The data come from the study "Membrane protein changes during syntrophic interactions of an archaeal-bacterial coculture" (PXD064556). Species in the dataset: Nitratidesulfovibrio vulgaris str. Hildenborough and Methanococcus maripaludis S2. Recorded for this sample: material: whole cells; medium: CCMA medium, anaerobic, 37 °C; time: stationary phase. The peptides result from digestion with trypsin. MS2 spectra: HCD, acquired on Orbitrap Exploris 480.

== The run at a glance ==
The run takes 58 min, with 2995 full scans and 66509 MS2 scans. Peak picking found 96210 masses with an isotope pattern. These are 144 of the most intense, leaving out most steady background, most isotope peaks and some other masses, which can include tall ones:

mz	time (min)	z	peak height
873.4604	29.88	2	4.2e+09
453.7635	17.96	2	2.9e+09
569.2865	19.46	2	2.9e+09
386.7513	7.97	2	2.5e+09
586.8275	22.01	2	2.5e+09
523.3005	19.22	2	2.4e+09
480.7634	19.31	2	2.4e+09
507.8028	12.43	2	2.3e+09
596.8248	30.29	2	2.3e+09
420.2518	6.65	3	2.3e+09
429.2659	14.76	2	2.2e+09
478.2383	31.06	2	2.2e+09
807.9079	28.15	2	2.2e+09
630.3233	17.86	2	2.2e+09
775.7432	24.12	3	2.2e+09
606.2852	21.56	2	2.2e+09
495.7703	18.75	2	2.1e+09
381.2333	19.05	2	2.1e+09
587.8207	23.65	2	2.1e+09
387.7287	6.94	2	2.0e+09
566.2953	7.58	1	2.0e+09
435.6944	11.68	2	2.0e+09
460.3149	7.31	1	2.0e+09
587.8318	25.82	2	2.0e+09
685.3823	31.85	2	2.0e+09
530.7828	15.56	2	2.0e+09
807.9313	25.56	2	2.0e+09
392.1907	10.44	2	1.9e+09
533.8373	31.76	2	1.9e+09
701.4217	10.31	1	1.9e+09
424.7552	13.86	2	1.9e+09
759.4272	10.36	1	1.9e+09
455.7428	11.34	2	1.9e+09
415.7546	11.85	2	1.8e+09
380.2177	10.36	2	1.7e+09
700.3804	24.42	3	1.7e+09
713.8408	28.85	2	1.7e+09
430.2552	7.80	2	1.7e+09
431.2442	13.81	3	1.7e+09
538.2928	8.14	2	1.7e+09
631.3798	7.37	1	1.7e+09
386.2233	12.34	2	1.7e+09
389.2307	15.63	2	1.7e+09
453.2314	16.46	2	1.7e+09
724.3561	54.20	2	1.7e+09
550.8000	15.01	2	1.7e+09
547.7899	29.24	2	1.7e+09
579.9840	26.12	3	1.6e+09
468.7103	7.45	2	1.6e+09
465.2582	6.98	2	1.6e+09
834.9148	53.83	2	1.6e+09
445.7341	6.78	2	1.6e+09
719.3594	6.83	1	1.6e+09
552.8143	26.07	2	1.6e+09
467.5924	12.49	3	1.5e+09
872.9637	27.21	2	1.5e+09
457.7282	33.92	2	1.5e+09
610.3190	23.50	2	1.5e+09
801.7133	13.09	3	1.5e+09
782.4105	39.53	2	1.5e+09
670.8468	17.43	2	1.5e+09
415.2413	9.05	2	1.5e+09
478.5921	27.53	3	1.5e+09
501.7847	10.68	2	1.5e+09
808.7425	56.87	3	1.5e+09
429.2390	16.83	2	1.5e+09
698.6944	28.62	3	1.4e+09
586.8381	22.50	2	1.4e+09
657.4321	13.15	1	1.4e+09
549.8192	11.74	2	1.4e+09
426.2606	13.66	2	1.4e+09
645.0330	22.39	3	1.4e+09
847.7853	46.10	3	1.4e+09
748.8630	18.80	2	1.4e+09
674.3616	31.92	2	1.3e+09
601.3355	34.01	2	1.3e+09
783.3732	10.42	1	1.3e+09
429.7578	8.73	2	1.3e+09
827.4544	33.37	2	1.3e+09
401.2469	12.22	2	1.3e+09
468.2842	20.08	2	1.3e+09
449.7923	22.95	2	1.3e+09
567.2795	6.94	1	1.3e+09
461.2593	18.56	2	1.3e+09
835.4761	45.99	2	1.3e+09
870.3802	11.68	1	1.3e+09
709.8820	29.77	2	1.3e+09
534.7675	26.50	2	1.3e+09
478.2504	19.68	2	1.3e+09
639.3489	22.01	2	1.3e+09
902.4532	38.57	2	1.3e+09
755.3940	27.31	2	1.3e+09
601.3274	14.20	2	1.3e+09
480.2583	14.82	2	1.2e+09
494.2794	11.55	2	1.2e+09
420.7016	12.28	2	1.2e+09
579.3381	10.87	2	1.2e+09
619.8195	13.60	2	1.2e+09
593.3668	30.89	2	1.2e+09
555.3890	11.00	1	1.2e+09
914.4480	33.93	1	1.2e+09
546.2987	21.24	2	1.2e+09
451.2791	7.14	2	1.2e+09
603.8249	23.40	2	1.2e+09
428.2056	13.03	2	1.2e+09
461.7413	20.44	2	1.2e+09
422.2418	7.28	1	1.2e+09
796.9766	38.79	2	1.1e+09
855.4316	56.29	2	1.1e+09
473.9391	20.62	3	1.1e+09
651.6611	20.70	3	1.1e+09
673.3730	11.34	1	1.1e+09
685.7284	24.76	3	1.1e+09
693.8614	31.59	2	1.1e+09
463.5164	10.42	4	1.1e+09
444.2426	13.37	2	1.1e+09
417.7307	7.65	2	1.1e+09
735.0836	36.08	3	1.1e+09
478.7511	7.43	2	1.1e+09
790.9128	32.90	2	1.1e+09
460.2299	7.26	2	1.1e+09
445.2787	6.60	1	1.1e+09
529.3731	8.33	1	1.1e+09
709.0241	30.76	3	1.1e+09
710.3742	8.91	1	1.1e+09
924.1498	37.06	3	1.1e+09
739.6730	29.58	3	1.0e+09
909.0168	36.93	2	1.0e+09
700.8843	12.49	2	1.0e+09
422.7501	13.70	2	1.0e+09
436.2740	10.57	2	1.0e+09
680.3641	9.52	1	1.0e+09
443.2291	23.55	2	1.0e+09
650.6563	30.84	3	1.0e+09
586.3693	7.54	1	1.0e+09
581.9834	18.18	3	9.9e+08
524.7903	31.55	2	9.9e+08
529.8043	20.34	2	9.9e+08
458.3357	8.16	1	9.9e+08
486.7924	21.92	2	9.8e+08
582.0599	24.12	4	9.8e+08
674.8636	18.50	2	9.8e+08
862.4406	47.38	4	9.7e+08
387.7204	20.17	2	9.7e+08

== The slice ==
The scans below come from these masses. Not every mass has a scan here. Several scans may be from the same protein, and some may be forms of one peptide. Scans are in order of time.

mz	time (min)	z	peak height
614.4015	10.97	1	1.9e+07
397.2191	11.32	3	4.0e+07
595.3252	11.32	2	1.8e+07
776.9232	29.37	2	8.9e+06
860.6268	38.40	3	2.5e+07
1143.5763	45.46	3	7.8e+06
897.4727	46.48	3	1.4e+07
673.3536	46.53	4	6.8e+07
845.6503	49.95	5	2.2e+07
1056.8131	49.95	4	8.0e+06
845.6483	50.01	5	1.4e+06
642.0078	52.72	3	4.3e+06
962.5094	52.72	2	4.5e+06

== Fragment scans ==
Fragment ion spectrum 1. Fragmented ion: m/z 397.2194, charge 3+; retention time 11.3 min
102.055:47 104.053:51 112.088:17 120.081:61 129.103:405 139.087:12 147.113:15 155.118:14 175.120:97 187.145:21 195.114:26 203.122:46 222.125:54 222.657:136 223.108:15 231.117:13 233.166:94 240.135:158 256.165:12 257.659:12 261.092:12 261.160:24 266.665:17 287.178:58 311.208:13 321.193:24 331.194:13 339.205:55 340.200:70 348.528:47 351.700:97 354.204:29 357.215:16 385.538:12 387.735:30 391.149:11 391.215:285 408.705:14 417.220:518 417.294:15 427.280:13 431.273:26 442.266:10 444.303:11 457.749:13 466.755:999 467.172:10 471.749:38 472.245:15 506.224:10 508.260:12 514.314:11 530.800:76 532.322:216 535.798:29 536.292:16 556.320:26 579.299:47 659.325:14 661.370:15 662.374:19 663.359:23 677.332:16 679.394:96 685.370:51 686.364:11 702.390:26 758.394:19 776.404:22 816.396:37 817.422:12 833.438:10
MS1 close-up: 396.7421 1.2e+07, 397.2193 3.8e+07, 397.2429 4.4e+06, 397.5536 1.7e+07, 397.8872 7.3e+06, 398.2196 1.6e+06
Assigned peaks: 102.055 is a1 | 104.053 is M immonium | 112.088 is R-NH3 immonium | 175.120 is y1 | 203.122 is int VM-CO | 222.657 is y3++ | 231.117 is int VM | 240.135 is b2-H2O | 261.092 is int ME | 287.178 is y4++ | 339.205 is b3-H2O | 351.700 is y5++ | 354.204 is y8+++ | 357.215 is b3 | 391.215 is p-H2O+++ | 408.705 is y6-NH3++ | 417.220 is y6++ | 427.280 is y3-NH3 | 444.303 is y3 | 457.749 is y7-H2O++ | 466.755 is y7++ | 530.800 is y8++ | 556.320 is y4-NH3 | 685.370 is y5-NH3 | 702.390 is y5 | 816.396 is y6-NH3 | 833.438 is y6
Sequences that fit:
1. EKVMEELRR (prob. 99%)

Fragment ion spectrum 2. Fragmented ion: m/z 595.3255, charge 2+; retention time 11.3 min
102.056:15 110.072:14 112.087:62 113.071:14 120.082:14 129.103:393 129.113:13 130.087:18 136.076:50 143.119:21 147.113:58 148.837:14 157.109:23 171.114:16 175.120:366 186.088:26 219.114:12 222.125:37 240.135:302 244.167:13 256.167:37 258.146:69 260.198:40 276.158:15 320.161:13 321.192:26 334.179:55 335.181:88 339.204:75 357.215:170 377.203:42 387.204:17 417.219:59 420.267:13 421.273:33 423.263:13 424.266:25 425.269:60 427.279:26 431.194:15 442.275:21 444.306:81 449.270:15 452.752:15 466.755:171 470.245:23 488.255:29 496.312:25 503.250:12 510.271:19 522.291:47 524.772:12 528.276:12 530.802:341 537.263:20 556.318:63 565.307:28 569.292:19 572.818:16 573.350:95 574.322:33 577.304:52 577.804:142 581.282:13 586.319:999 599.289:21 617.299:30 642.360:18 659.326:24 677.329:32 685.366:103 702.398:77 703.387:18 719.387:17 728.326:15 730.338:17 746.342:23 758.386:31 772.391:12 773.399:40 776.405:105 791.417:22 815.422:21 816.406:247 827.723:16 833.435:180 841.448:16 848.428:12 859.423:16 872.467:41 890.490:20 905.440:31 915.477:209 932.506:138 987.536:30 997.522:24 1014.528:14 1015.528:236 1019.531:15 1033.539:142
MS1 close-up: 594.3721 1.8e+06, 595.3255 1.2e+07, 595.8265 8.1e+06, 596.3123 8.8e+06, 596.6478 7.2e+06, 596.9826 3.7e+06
Same neutral mass as scan 1, at another charge and at about the same time. Recurring here: scan 1's b3, y1, y3, y5, y6, y6++, y7++ and y8++.
Assigned peaks: 102.056 is a1 | 112.087 is R-NH3 immonium | 129.113 is R immonium | 157.109 is y1-H2O | 175.120 is y1 | 240.135 is b2-H2O | 258.146 is b2 | 339.204 is b3-H2O | 357.215 is b3 | 417.219 is y6++ | 427.279 is y3-NH3 | 444.306 is y3 | 466.755 is y7++ | 470.245 is b4-H2O | 488.255 is b4 | 522.291 is y8-NH3++ | 528.276 is int EELR | 530.802 is y8++ | 556.318 is y4-NH3 | 573.350 is y4 | 586.319 is p-H2O++ | 599.289 is b5-H2O | 617.299 is b5 | 685.366 is y5-NH3 | 702.398 is y5 | 728.326 is b6-H2O | 746.342 is b6 | 815.422 is y6-H2O | 816.406 is y6-NH3 | 833.435 is y6 | 859.423 is b7 | 915.477 is y7-NH3 | 932.506 is y7 | 987.536 is a8 | 997.522 is b8-H2O | 1015.528 is b8
Sequences that fit:
1. EKVMEELRR (prob. 99%)

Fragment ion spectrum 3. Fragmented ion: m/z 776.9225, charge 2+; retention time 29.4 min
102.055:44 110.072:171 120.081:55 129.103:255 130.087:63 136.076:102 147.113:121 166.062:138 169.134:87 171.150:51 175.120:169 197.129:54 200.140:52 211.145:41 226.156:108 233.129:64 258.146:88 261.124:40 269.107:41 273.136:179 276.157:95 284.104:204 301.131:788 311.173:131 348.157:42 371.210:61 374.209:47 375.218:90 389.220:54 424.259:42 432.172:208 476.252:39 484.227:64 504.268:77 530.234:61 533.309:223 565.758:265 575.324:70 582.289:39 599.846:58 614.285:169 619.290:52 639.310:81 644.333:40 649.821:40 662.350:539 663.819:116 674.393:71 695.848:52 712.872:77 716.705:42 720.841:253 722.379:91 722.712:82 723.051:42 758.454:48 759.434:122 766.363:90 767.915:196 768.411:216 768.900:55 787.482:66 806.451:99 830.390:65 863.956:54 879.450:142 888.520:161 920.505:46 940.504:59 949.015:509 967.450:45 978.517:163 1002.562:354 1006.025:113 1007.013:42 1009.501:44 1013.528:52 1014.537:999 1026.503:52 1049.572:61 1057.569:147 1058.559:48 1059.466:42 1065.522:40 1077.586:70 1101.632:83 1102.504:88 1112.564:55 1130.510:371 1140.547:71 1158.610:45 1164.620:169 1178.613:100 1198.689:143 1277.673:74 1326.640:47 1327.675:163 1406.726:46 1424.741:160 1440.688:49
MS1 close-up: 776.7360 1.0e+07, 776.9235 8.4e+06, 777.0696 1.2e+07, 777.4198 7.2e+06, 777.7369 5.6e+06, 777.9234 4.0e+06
Assigned peaks: 102.055 is E immonium | 120.081 is F immonium | 129.103 is y1-H2O | 130.087 is y1-NH3 | 136.076 is Y immonium | 147.113 is y1 | 226.156 is b2 | 258.146 is y2-H2O | 276.157 is y2 | 348.157 is int PYS | 371.210 is b3-H2O | 389.220 is b3 | 476.252 is b4 | 504.268 is y4 | 575.324 is b5 | 619.290 is y5 | 674.393 is b6 | 712.872 is y12++ | 766.363 is y6 | 767.915 is p-H2O++ | 768.411 is p-NH3++ | 787.482 is b7 | 879.450 is y7 | 978.517 is y8 | 1049.572 is b9 | 1077.586 is y9 | 1164.620 is y10 | 1178.613 is b10 | 1277.673 is b11 | 1327.675 is y11 | 1406.726 is b12 | 1424.741 is y12
Sequences that fit:
1. KPYSVVLFDEVEK (prob. 99%)
Probable co-eluting peptide: YHMGIDRDAAPVNLIESSAIR (3+), giving 175.120 is y1 | 301.131 is b2 | 432.172 is b3 | 533.309 is y5 | 662.350 is y6 | 888.520 is y8 | 1002.562 is y9 | 1059.466 is b9 | 1101.632 is y10 | 1130.510 is b10 | 1198.689 is y11

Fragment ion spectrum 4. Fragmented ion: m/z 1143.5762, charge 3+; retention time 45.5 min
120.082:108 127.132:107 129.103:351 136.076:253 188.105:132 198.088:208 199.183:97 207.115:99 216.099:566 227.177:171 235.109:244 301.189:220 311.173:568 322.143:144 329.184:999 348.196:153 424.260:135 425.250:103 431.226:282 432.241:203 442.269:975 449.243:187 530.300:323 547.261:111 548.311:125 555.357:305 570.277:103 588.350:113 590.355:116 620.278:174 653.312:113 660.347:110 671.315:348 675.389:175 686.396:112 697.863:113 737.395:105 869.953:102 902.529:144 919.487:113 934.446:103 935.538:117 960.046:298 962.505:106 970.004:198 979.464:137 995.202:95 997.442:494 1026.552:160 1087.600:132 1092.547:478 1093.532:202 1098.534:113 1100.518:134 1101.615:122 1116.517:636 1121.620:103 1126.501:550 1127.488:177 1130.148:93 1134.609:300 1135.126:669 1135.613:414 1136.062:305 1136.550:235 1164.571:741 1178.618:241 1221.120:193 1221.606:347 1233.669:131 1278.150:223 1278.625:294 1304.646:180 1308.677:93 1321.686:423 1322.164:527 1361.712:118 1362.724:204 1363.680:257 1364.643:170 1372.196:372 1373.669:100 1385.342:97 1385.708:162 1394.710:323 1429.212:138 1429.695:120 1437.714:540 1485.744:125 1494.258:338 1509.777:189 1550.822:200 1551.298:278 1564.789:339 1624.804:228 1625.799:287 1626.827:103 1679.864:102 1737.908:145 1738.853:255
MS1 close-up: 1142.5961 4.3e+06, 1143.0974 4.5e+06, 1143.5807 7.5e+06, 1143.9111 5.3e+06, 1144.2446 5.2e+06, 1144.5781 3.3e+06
Assigned peaks: 120.082 is F immonium | 129.103 is y1-H2O | 136.076 is Y immonium | 188.105 is a2 | 198.088 is b2-H2O | 216.099 is b2 | 301.189 is a3 | 311.173 is b3-H2O | 329.184 is b3 | 424.260 is b4-H2O | 425.250 is b4-NH3 | 442.269 is b4 | 555.357 is b5 | 588.350 is y5 | 620.278 is int PYMLD | 675.389 is y6 | 686.396 is b6 | 697.863 is y13++ | 935.538 is y8 | 962.505 is y18++ | 1092.547 is y20++ | 1101.615 is b10 | 1121.620 is y10 | 1136.062 is y21++ | 1164.571 is y22++ | 1178.618 is y11 | 1221.120 is y23++ | 1278.150 is y24++ | 1363.680 is y26-NH3++ | 1372.196 is y26++ | 1394.710 is y13 | 1429.212 is y27-NH3++ | 1437.714 is y27++ | 1485.744 is y28-NH3++ | 1494.258 is y28++ | 1564.789 is y15 | 1679.864 is y16
Sequences that fit:
1. NTIIIMTSNIGSPYMLDGISEGGEFLSGVREK (prob. 99%)
Probable co-eluting peptide: SFITVLDFENDVNSLSEKVK (2+), giving 235.109 is b2 | 348.196 is b3 | 449.243 is b4 | 548.311 is b5 | 590.355 is y5 | 1361.712 is y12

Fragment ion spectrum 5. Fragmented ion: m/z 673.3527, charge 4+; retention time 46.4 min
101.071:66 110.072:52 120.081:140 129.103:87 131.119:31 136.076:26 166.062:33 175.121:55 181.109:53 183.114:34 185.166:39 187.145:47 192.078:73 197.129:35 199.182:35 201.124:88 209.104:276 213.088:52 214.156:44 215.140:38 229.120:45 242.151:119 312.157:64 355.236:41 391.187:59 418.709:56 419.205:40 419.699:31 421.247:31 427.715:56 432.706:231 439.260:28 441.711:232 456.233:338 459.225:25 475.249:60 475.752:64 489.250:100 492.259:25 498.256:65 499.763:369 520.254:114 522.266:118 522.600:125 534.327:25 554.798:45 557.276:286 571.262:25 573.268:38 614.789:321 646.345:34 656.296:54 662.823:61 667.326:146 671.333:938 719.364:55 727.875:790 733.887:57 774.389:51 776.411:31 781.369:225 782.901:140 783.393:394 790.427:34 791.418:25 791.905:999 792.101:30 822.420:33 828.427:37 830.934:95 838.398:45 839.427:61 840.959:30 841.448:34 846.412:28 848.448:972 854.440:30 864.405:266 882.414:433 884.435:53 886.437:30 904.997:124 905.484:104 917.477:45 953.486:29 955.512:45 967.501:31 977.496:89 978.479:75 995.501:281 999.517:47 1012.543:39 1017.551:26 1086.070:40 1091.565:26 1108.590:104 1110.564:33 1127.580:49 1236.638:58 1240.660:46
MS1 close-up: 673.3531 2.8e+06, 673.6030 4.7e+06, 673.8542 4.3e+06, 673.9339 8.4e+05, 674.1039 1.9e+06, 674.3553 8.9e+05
Assigned peaks: 101.071 is Q immonium | 110.072 is H immonium | 120.081 is F immonium | 175.121 is y1 | 181.109 is a2 | 187.145 is int TL-CO | 197.129 is int TL-H2O | 201.124 is int LD-CO | 209.104 is b2 | 213.088 is int PD | 214.156 is int LQ-CO | 215.140 is int TL | 229.120 is int LD | 242.151 is int LQ | 312.157 is int PDV | 355.236 is int LLQ | 391.187 is b7++ | 432.706 is b8-H2O++ | 441.711 is b8++ | 456.233 is y4 | 459.225 is int PDVF | 489.250 is b9-H2O++ | 492.259 is a5 | 498.256 is b9++ | 499.763 is y9++ | 520.254 is b5 | 554.798 is b10++ | 557.276 is y10++ | 571.262 is y5 | 573.268 is int PDVFN | 614.789 is y11++ | 662.823 is y12-NH3++ | 667.326 is b6 | 671.333 is y12++ | 719.364 is y13-NH3++ | 727.875 is y13++ | 781.369 is b7 | 782.901 is y14-H2O++ | 783.393 is y14-NH3++ | 791.905 is y14++ | 839.427 is b23+++ | 848.448 is y15++ | 864.405 is b8-H2O | 882.414 is b8 | 904.997 is y16++ | 955.512 is y17++ | 967.501 is a9 | 977.496 is b9-H2O | 978.479 is b9-NH3 | 995.501 is b9 | 1012.543 is y18++ | 1086.070 is y19++ | 1091.565 is b10-NH3 | 1108.590 is b10 | 1236.638 is b11
Sequences that fit:
1. AHPDVFNTLLQILDDGRLTDSHGR (prob. 99%)

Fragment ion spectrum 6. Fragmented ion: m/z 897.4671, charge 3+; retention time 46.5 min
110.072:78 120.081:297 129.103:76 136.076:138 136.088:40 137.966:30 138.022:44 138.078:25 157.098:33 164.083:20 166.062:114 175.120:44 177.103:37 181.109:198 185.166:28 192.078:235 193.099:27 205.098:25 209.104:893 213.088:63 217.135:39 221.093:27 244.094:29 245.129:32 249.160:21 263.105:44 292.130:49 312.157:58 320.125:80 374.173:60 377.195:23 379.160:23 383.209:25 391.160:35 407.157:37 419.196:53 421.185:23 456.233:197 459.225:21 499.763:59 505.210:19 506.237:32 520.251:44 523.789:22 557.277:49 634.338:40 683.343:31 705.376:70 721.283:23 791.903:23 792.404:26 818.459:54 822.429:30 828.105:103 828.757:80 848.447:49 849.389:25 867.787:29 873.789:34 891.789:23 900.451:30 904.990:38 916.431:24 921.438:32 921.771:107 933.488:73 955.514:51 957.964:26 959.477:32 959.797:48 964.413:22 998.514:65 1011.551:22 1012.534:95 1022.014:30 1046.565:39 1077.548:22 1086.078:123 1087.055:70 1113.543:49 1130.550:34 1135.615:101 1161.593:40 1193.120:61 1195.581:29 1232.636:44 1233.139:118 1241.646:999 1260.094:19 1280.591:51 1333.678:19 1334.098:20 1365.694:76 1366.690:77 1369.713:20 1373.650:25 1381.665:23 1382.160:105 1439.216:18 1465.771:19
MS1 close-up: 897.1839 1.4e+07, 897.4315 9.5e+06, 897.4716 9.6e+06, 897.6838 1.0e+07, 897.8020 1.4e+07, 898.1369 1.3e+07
Same neutral mass as scan 5, at another charge and at about the same time. The peaks in common include that scan's y9++, y10++, y14++, y15++, y16++, y17++, y18++ and y19++.
Assigned peaks: 110.072 is H immonium | 120.081 is F immonium | 175.120 is y1 | 181.109 is a2 | 209.104 is b2 | 213.088 is int PD | 312.157 is int PDV | 421.185 is b4 | 456.233 is y4 | 459.225 is int PDVF | 499.763 is y9++ | 520.251 is b5 | 557.277 is y10++ | 791.903 is y14++ | 792.404 is y14++ iso1 | 848.447 is y15++ | 873.789 is y23+++ | 891.789 is p-NH3+++ | 904.990 is y16++ | 955.514 is y17++ | 998.514 is y9 | 1012.534 is y18++ | 1077.548 is y19-NH3++ | 1086.078 is y19++ | 1113.543 is y10 | 1161.593 is b21++ | 1193.120 is y21++ | 1232.636 is y22-H2O++ | 1233.139 is y22-NH3++ | 1241.646 is y22++
Sequences that fit:
1. AHPDVFNTLLQILDDGRLTDSHGR (prob. 99%)
Probable co-eluting peptide: VGFDAGYLPFEMTDKNGNYVGFDIDIAKEMAR (4+), giving 157.098 is b2 | 377.195 is y3 | 419.196 is b4 | 634.338 is y5 | 705.376 is y6 | 818.459 is y7 | 933.488 is y8 | 1046.565 is y9 | 1365.694 is y12

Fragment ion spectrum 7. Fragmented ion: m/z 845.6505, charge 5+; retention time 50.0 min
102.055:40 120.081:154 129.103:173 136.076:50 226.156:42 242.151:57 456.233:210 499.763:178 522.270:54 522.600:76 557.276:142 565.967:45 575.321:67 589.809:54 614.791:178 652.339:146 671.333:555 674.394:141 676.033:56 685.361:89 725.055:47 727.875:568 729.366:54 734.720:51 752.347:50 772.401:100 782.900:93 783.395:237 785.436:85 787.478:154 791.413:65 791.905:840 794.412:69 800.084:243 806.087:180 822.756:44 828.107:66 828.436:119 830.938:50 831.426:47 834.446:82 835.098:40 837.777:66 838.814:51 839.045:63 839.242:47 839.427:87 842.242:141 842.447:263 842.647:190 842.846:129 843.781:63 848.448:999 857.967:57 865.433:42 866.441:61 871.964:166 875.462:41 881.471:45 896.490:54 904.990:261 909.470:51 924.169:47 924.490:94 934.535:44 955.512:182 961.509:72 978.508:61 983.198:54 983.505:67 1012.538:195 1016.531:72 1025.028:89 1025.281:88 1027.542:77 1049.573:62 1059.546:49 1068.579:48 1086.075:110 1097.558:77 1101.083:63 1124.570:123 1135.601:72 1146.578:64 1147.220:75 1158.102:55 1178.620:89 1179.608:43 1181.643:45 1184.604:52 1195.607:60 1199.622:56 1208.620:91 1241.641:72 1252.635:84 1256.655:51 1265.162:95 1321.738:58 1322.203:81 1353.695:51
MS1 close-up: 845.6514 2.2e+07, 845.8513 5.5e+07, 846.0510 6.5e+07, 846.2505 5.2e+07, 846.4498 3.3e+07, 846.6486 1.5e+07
Relative to scan 5, the neutral mass is about 1533.83 Da heavier. Recurring here: scan 5's y12++, y13++, y14++, y15++, y16++, y17++, y18++ and y19++. Shifted by that mass, divided by the ion's charge: that scan's b7++ to 1158.102 (b20++ here), b8++ to 1208.620 (b21++ here), b9++ to 1265.162 (b22++ here).
Assigned peaks: 102.055 is E immonium | 120.081 is F immonium | 136.076 is Y immonium | 226.156 is b2 | 242.151 is int LQ | 456.233 is y4 | 499.763 is y9++ | 557.276 is y10++ | 565.967 is y15+++ | 575.321 is b5 | 589.809 is b10++ | 614.791 is y11++ | 652.339 is b17+++ | 671.333 is y12++ | 674.394 is b6 | 685.361 is b18+++ | 727.875 is y13++ | 772.401 is b20+++ | 782.900 is y14-H2O++ | 783.395 is y14-NH3++ | 787.478 is b7 | 791.905 is y14++ | 806.087 is b21+++ | 828.107 is y22+++ | 828.436 is y22+++ iso1 | 842.242 is p-NH3^5 | 842.447 is p-NH3^5 iso1 | 842.647 is p-NH3^5 iso2 | 842.846 is p-NH3^5 iso3 | 843.781 is b22+++ | 848.448 is y15++ | 871.964 is b15++ | 881.471 is b23+++ | 904.990 is y16++ | 924.169 is b24+++ | 934.535 is b8 | 955.512 is y17++ | 1012.538 is y18++ | 1027.542 is b18++ | 1049.573 is b9 | 1086.075 is y19++ | 1097.558 is y29+++ | 1101.083 is b19++ | 1135.601 is y20++ | 1146.578 is y30+++ | 1158.102 is b20++ | 1178.620 is b10 | 1184.604 is y21-NH3++ | 1199.622 is b21-H2O++ | 1208.620 is b21++ | 1241.641 is y22++ | 1256.655 is b22-NH3++ | 1265.162 is b22++
Sequences that fit:
1. KPYSVVLFDEVEKAHPDVFNTLLQILDDGRLTDSHGR (prob. 99%)
Probable co-eluting peptide: SKEVDLLGPLETGAYDYLFIYK (3+), giving 961.509 is y7 | 1124.570 is y8 | 1181.643 is b11 | 1195.607 is y9 | 1252.635 is y10

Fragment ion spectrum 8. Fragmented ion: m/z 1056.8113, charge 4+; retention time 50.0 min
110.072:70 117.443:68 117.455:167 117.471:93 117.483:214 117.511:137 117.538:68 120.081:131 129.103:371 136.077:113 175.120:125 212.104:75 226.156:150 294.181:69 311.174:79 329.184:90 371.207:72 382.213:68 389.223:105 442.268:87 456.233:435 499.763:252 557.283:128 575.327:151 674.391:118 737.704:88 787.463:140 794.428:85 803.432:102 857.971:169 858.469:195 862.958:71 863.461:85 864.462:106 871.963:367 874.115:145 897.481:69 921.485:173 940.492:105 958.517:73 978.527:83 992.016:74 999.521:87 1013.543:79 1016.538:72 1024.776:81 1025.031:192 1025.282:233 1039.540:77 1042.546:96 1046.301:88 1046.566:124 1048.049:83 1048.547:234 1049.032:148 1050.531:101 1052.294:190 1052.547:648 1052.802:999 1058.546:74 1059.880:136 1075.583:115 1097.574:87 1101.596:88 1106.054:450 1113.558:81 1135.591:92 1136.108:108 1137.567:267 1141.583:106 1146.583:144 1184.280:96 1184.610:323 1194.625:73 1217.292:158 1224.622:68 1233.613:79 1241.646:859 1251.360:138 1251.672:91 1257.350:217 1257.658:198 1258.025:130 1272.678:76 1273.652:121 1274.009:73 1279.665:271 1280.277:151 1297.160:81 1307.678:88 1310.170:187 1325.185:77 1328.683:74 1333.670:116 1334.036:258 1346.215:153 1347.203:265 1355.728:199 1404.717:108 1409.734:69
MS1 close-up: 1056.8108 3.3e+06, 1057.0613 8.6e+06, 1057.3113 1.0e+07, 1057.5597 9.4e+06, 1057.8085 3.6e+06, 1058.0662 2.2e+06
The same neutral mass as scan 7, in a different charge state and at about the same time. The peaks in common include scan 7's b15++, y4, y9++, y10++, y20++, y22++, y29+++ and y30+++.
Assigned peaks: 110.072 is H immonium | 120.081 is F immonium | 136.077 is Y immonium | 175.120 is y1 | 226.156 is b2 | 329.184 is b6-NH3++ | 371.207 is b3-H2O | 389.223 is b3 | 442.268 is int NTLL | 456.233 is y4 | 499.763 is y9++ | 557.283 is y10++ | 575.327 is b5 | 674.391 is b6 | 787.463 is b7 | 794.428 is b14-H2O++ | 803.432 is b14++ | 862.958 is b15-H2O++ | 863.461 is b15-NH3++ | 871.963 is b15++ | 897.481 is y24+++ | 1024.776 is y36++++ | 1025.031 is y36++++ iso1 | 1025.282 is y36++++ iso2 | 1052.294 is p-H2O++++ | 1052.547 is p-NH3++++ | 1052.802 is p-NH3++++ iso1 | 1097.574 is y29+++ | 1113.558 is y10 | 1135.591 is y20++ | 1146.583 is y30+++ | 1184.280 is y31+++ | 1184.610 is y21-NH3++ | 1217.292 is y32+++ | 1241.646 is y22++ | 1310.170 is y23++ | 1333.670 is y35+++ | 1409.734 is y25++
Sequences that fit:
1. KPYSVVLFDEVEKAHPDVFNTLLQILDDGRLTDSHGR (prob. 90%)

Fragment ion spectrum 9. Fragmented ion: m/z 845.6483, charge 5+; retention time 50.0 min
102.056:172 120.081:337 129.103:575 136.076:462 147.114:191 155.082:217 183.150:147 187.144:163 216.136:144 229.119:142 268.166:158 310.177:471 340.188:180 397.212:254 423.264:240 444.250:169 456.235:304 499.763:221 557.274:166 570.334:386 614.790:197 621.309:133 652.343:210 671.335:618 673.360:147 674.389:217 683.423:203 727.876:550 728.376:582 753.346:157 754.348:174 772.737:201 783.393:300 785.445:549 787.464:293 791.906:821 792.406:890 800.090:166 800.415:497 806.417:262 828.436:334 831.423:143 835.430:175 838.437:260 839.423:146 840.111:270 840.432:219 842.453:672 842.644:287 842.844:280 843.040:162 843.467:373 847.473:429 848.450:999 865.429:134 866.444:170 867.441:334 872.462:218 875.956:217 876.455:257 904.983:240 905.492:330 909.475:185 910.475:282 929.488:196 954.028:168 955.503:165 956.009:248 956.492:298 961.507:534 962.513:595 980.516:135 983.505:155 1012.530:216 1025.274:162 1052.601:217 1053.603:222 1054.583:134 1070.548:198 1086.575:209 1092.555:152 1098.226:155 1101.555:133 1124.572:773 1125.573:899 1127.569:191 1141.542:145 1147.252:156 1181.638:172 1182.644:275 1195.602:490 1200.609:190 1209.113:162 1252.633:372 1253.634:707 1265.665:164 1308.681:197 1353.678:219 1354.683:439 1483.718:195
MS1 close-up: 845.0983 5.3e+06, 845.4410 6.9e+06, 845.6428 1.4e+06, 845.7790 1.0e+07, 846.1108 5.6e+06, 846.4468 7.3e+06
The same neutral mass as scan 8, at another charge and at about the same time. Shared peaks include that scan's b6, b7, y4, y9++ and y10++.
Assigned peaks: 102.056 is E immonium | 120.081 is F immonium | 136.076 is Y immonium | 456.235 is y4 | 499.763 is y9++ | 557.274 is y10++ | 614.790 is y11++ | 652.343 is b17+++ | 671.335 is y12++ | 674.389 is b6 | 727.876 is y13++ | 728.376 is y13++ iso1 | 783.393 is y14-NH3++ | 787.464 is b7 | 791.906 is y14++ | 792.406 is y14++ iso1 | 839.423 is y15-H2O++ | 848.450 is y15++ | 904.983 is y16++ | 905.492 is y16++ iso1 | 955.503 is y17++ | 956.009 is y17++ iso1 | 980.516 is y9-H2O | 1012.530 is y18++ | 1092.555 is b19-NH3++ | 1147.252 is b30+++
Sequences that fit:
1. KPYSVVLFDEVEKAHPDVFNTLLQILDDGRLTDSHGR (prob. 90%)
Probable co-eluting peptide: SKEVDLLGPLETGAYDYLFIYK (3+), giving 147.114 is y1 | 216.136 is b2 | 310.177 is y2 | 423.264 is y3 | 444.250 is b4 | 570.334 is y4 | 785.445 is b7 | 961.507 is y7 | 1052.601 is b10 | 1124.572 is y8 | 1195.602 is y9 | 1252.633 is y10 | 1353.678 is y11

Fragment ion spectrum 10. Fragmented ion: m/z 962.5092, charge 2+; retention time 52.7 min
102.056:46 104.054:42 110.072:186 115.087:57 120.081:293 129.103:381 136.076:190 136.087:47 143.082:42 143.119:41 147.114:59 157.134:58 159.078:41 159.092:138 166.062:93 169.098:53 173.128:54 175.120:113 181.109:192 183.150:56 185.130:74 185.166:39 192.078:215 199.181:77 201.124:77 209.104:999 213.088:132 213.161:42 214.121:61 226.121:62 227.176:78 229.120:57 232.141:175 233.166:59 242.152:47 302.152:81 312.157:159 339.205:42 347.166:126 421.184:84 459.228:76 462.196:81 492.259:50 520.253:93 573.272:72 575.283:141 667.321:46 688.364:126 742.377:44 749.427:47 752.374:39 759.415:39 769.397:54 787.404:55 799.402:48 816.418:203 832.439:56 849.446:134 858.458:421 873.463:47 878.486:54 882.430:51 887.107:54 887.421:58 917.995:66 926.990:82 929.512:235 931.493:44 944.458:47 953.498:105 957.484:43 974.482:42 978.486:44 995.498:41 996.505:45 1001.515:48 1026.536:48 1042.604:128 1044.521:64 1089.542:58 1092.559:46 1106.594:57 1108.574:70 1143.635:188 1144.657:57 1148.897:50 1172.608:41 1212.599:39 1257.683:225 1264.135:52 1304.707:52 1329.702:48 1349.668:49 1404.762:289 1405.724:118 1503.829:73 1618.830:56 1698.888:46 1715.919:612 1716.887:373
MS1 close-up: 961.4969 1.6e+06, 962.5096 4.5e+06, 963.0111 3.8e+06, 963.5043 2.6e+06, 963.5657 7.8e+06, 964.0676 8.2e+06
Relative to scan 6, this peptide measures about 766.38 Da lighter. The peaks in common include that scan's b2, b4, b5 and y1. Moved by the same mass, divided by the ion's charge: that scan's y9 to 232.141 (y2 here), y10 to 347.166 (y3 here), y22++ to 858.458 (y15++ here).
Assigned peaks: 110.072 is H immonium | 120.081 is F immonium | 175.120 is y1 | 181.109 is a2 | 199.181 is int LL-CO | 201.124 is int LD-CO | 209.104 is b2 | 213.088 is int PD | 227.176 is int LL | 229.120 is int LD | 232.141 is y2 | 242.152 is int LQ | 312.157 is int PDV | 347.166 is y3 | 421.184 is b4 | 459.228 is int PDVF | 462.196 is y4 | 492.259 is a5 | 520.253 is b5 | 573.272 is int PDVFN | 575.283 is y5 | 667.321 is b6 | 688.364 is y6 | 799.402 is y7-NH3 | 816.418 is y7 | 849.446 is y15-H2O++ | 858.458 is y15++ | 926.990 is y16++ | 929.512 is y8 | 953.498 is p-H2O++ | 978.486 is b9-NH3 | 995.498 is b9 | 996.505 is b9 iso1 | 1042.604 is y9 | 1108.574 is b10 | 1143.635 is y10 | 1257.683 is y11 | 1404.762 is y12 | 1503.829 is y13 | 1618.830 is y14 | 1698.888 is y15-NH3 | 1715.919 is y15
Sequences that fit:
1. AHPDVFNTLLQILDDGR (prob. 99%)

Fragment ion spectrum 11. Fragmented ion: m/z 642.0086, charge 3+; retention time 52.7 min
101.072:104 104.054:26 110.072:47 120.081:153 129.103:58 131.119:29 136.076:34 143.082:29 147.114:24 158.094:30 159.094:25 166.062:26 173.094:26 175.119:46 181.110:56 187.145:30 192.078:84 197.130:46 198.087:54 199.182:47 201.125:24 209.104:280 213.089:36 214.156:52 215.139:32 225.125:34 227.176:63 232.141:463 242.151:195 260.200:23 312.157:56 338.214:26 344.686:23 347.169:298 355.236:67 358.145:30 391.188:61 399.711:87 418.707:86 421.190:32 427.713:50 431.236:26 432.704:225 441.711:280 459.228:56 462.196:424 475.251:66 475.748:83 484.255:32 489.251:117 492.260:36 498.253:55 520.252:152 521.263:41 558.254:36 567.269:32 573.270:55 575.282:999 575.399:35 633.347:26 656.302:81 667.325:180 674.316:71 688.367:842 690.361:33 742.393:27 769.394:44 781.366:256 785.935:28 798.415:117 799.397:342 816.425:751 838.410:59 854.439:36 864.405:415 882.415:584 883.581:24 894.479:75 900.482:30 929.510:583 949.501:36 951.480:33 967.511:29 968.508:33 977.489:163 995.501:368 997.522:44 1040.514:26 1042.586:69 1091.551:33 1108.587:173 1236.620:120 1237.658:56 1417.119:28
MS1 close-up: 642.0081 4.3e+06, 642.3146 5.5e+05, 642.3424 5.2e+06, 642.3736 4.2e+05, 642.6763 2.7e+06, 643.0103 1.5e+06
Same neutral mass as scan 10, in a different charge state and at about the same time. The peaks in common include scan 10's y2, y3, y4, y5, y6, y7, y8 and y9.
Assigned peaks: 101.072 is Q immonium | 110.072 is H immonium | 120.081 is F immonium | 158.094 is y1-NH3 | 175.119 is y1 | 181.110 is a2 | 187.145 is int TL-CO | 197.130 is int TL-H2O | 199.182 is int LL-CO | 209.104 is b2 | 213.089 is int PD | 214.156 is int LQ-CO | 215.139 is int TL | 227.176 is int LL | 232.141 is y2 | 242.151 is int LQ | 312.157 is int PDV | 344.686 is y6++ | 347.169 is y3 | 355.236 is int LLQ | 391.188 is b7++ | 399.711 is y7-H2O++ | 421.190 is b4 | 432.704 is b8-H2O++ | 441.711 is b8++ | 459.228 is int PDVF | 462.196 is y4 | 489.251 is b9-H2O++ | 492.260 is a5 | 498.253 is b9++ | 520.252 is b5 | 558.254 is y5-NH3 | 573.270 is int PDVFN | 575.282 is y5 | 667.325 is b6 | 674.316 is int PDVFNT | 688.367 is y6 | 781.366 is b7 | 798.415 is y7-H2O | 799.397 is y7-NH3 | 816.425 is y7 | 864.405 is b8-H2O | 882.415 is b8 | 929.510 is y8 | 967.511 is a9 | 968.508 is a9 iso1 | 977.489 is b9-H2O | 995.501 is b9 | 1042.586 is y9 | 1091.551 is b10-NH3 | 1108.587 is b10
Sequences that fit:
1. AHPDVFNTLLQILDDGR (prob. 99%)

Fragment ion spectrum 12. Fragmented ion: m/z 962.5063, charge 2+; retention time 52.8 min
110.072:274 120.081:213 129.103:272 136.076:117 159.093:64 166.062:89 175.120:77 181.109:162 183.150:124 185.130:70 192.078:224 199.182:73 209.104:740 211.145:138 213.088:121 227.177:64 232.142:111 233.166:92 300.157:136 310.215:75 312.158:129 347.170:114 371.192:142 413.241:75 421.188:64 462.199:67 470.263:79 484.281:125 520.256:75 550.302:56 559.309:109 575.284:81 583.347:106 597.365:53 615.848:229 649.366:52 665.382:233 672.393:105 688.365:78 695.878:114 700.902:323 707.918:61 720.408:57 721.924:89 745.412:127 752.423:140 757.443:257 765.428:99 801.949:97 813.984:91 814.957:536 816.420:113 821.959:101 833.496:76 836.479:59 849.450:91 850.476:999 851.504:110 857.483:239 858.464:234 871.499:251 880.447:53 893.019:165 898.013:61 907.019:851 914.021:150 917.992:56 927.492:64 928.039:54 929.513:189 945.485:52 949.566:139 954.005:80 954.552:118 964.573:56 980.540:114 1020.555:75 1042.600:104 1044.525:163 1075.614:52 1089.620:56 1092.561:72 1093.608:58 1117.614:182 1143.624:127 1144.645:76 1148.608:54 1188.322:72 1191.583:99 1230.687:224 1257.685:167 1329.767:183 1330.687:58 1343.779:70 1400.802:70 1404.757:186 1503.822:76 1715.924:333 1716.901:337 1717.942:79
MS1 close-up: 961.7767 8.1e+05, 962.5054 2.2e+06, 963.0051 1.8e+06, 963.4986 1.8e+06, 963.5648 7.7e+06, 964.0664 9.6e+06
Same precursor as scan 10 and at about the same time. The peaks in common include that scan's y7, y8, y9, y11, y12, y13, y15 and y15++.
Assigned peaks: 110.072 is H immonium | 120.081 is F immonium | 175.120 is y1 | 181.109 is a2 | 209.104 is b2 | 232.142 is y2 | 312.158 is int PDV | 347.170 is y3 | 421.188 is b4 | 462.199 is y4 | 470.263 is int QILD | 520.256 is b5 | 575.284 is y5 | 688.365 is y6 | 752.423 is y13++ | 816.420 is y7 | 849.450 is y15-H2O++ | 858.464 is y15++ | 917.992 is y16-H2O++ | 929.513 is y8 | 954.005 is p-NH3++ | 1042.600 is y9 | 1257.685 is y11 | 1404.757 is y12 | 1503.822 is y13 | 1715.924 is y15
Sequences that fit:
1. AHPDVFNTLLQILDDGR (prob. 99%)

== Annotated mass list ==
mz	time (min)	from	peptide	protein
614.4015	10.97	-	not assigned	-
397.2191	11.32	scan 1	EKVMEELRR	clpB
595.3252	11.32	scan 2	EKVMEELRR	clpB
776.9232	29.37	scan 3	KPYSVVLFDEVEK	clpB
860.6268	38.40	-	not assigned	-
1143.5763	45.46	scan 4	NTIIIMTSNIGSPYMLDGISEGGEFLSGVREK	clpB
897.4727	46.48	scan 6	AHPDVFNTLLQILDDGRLTDSHGR	clpB
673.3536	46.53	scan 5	AHPDVFNTLLQILDDGRLTDSHGR	clpB
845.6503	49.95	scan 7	KPYSVVLFDEVEKAHPDVFNTLLQILDDGRLTDSHGR	clpB
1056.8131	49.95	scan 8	KPYSVVLFDEVEKAHPDVFNTLLQILDDGRLTDSHGR	clpB
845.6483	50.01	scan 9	KPYSVVLFDEVEKAHPDVFNTLLQILDDGRLTDSHGR	clpB
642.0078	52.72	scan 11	AHPDVFNTLLQILDDGR	clpB
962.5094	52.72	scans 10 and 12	AHPDVFNTLLQILDDGR	clpB

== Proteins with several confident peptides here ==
- Scans 1, 2, 3, 4, 5, 6, 7, 8, 9, 10, 11 and 12: 6 peptides of Chaperone protein ClpB (clpB, Q72AW6, Nitratidesulfovibrio vulgaris). These scans cover residues 674-710 and 716-754 of its 865 residues.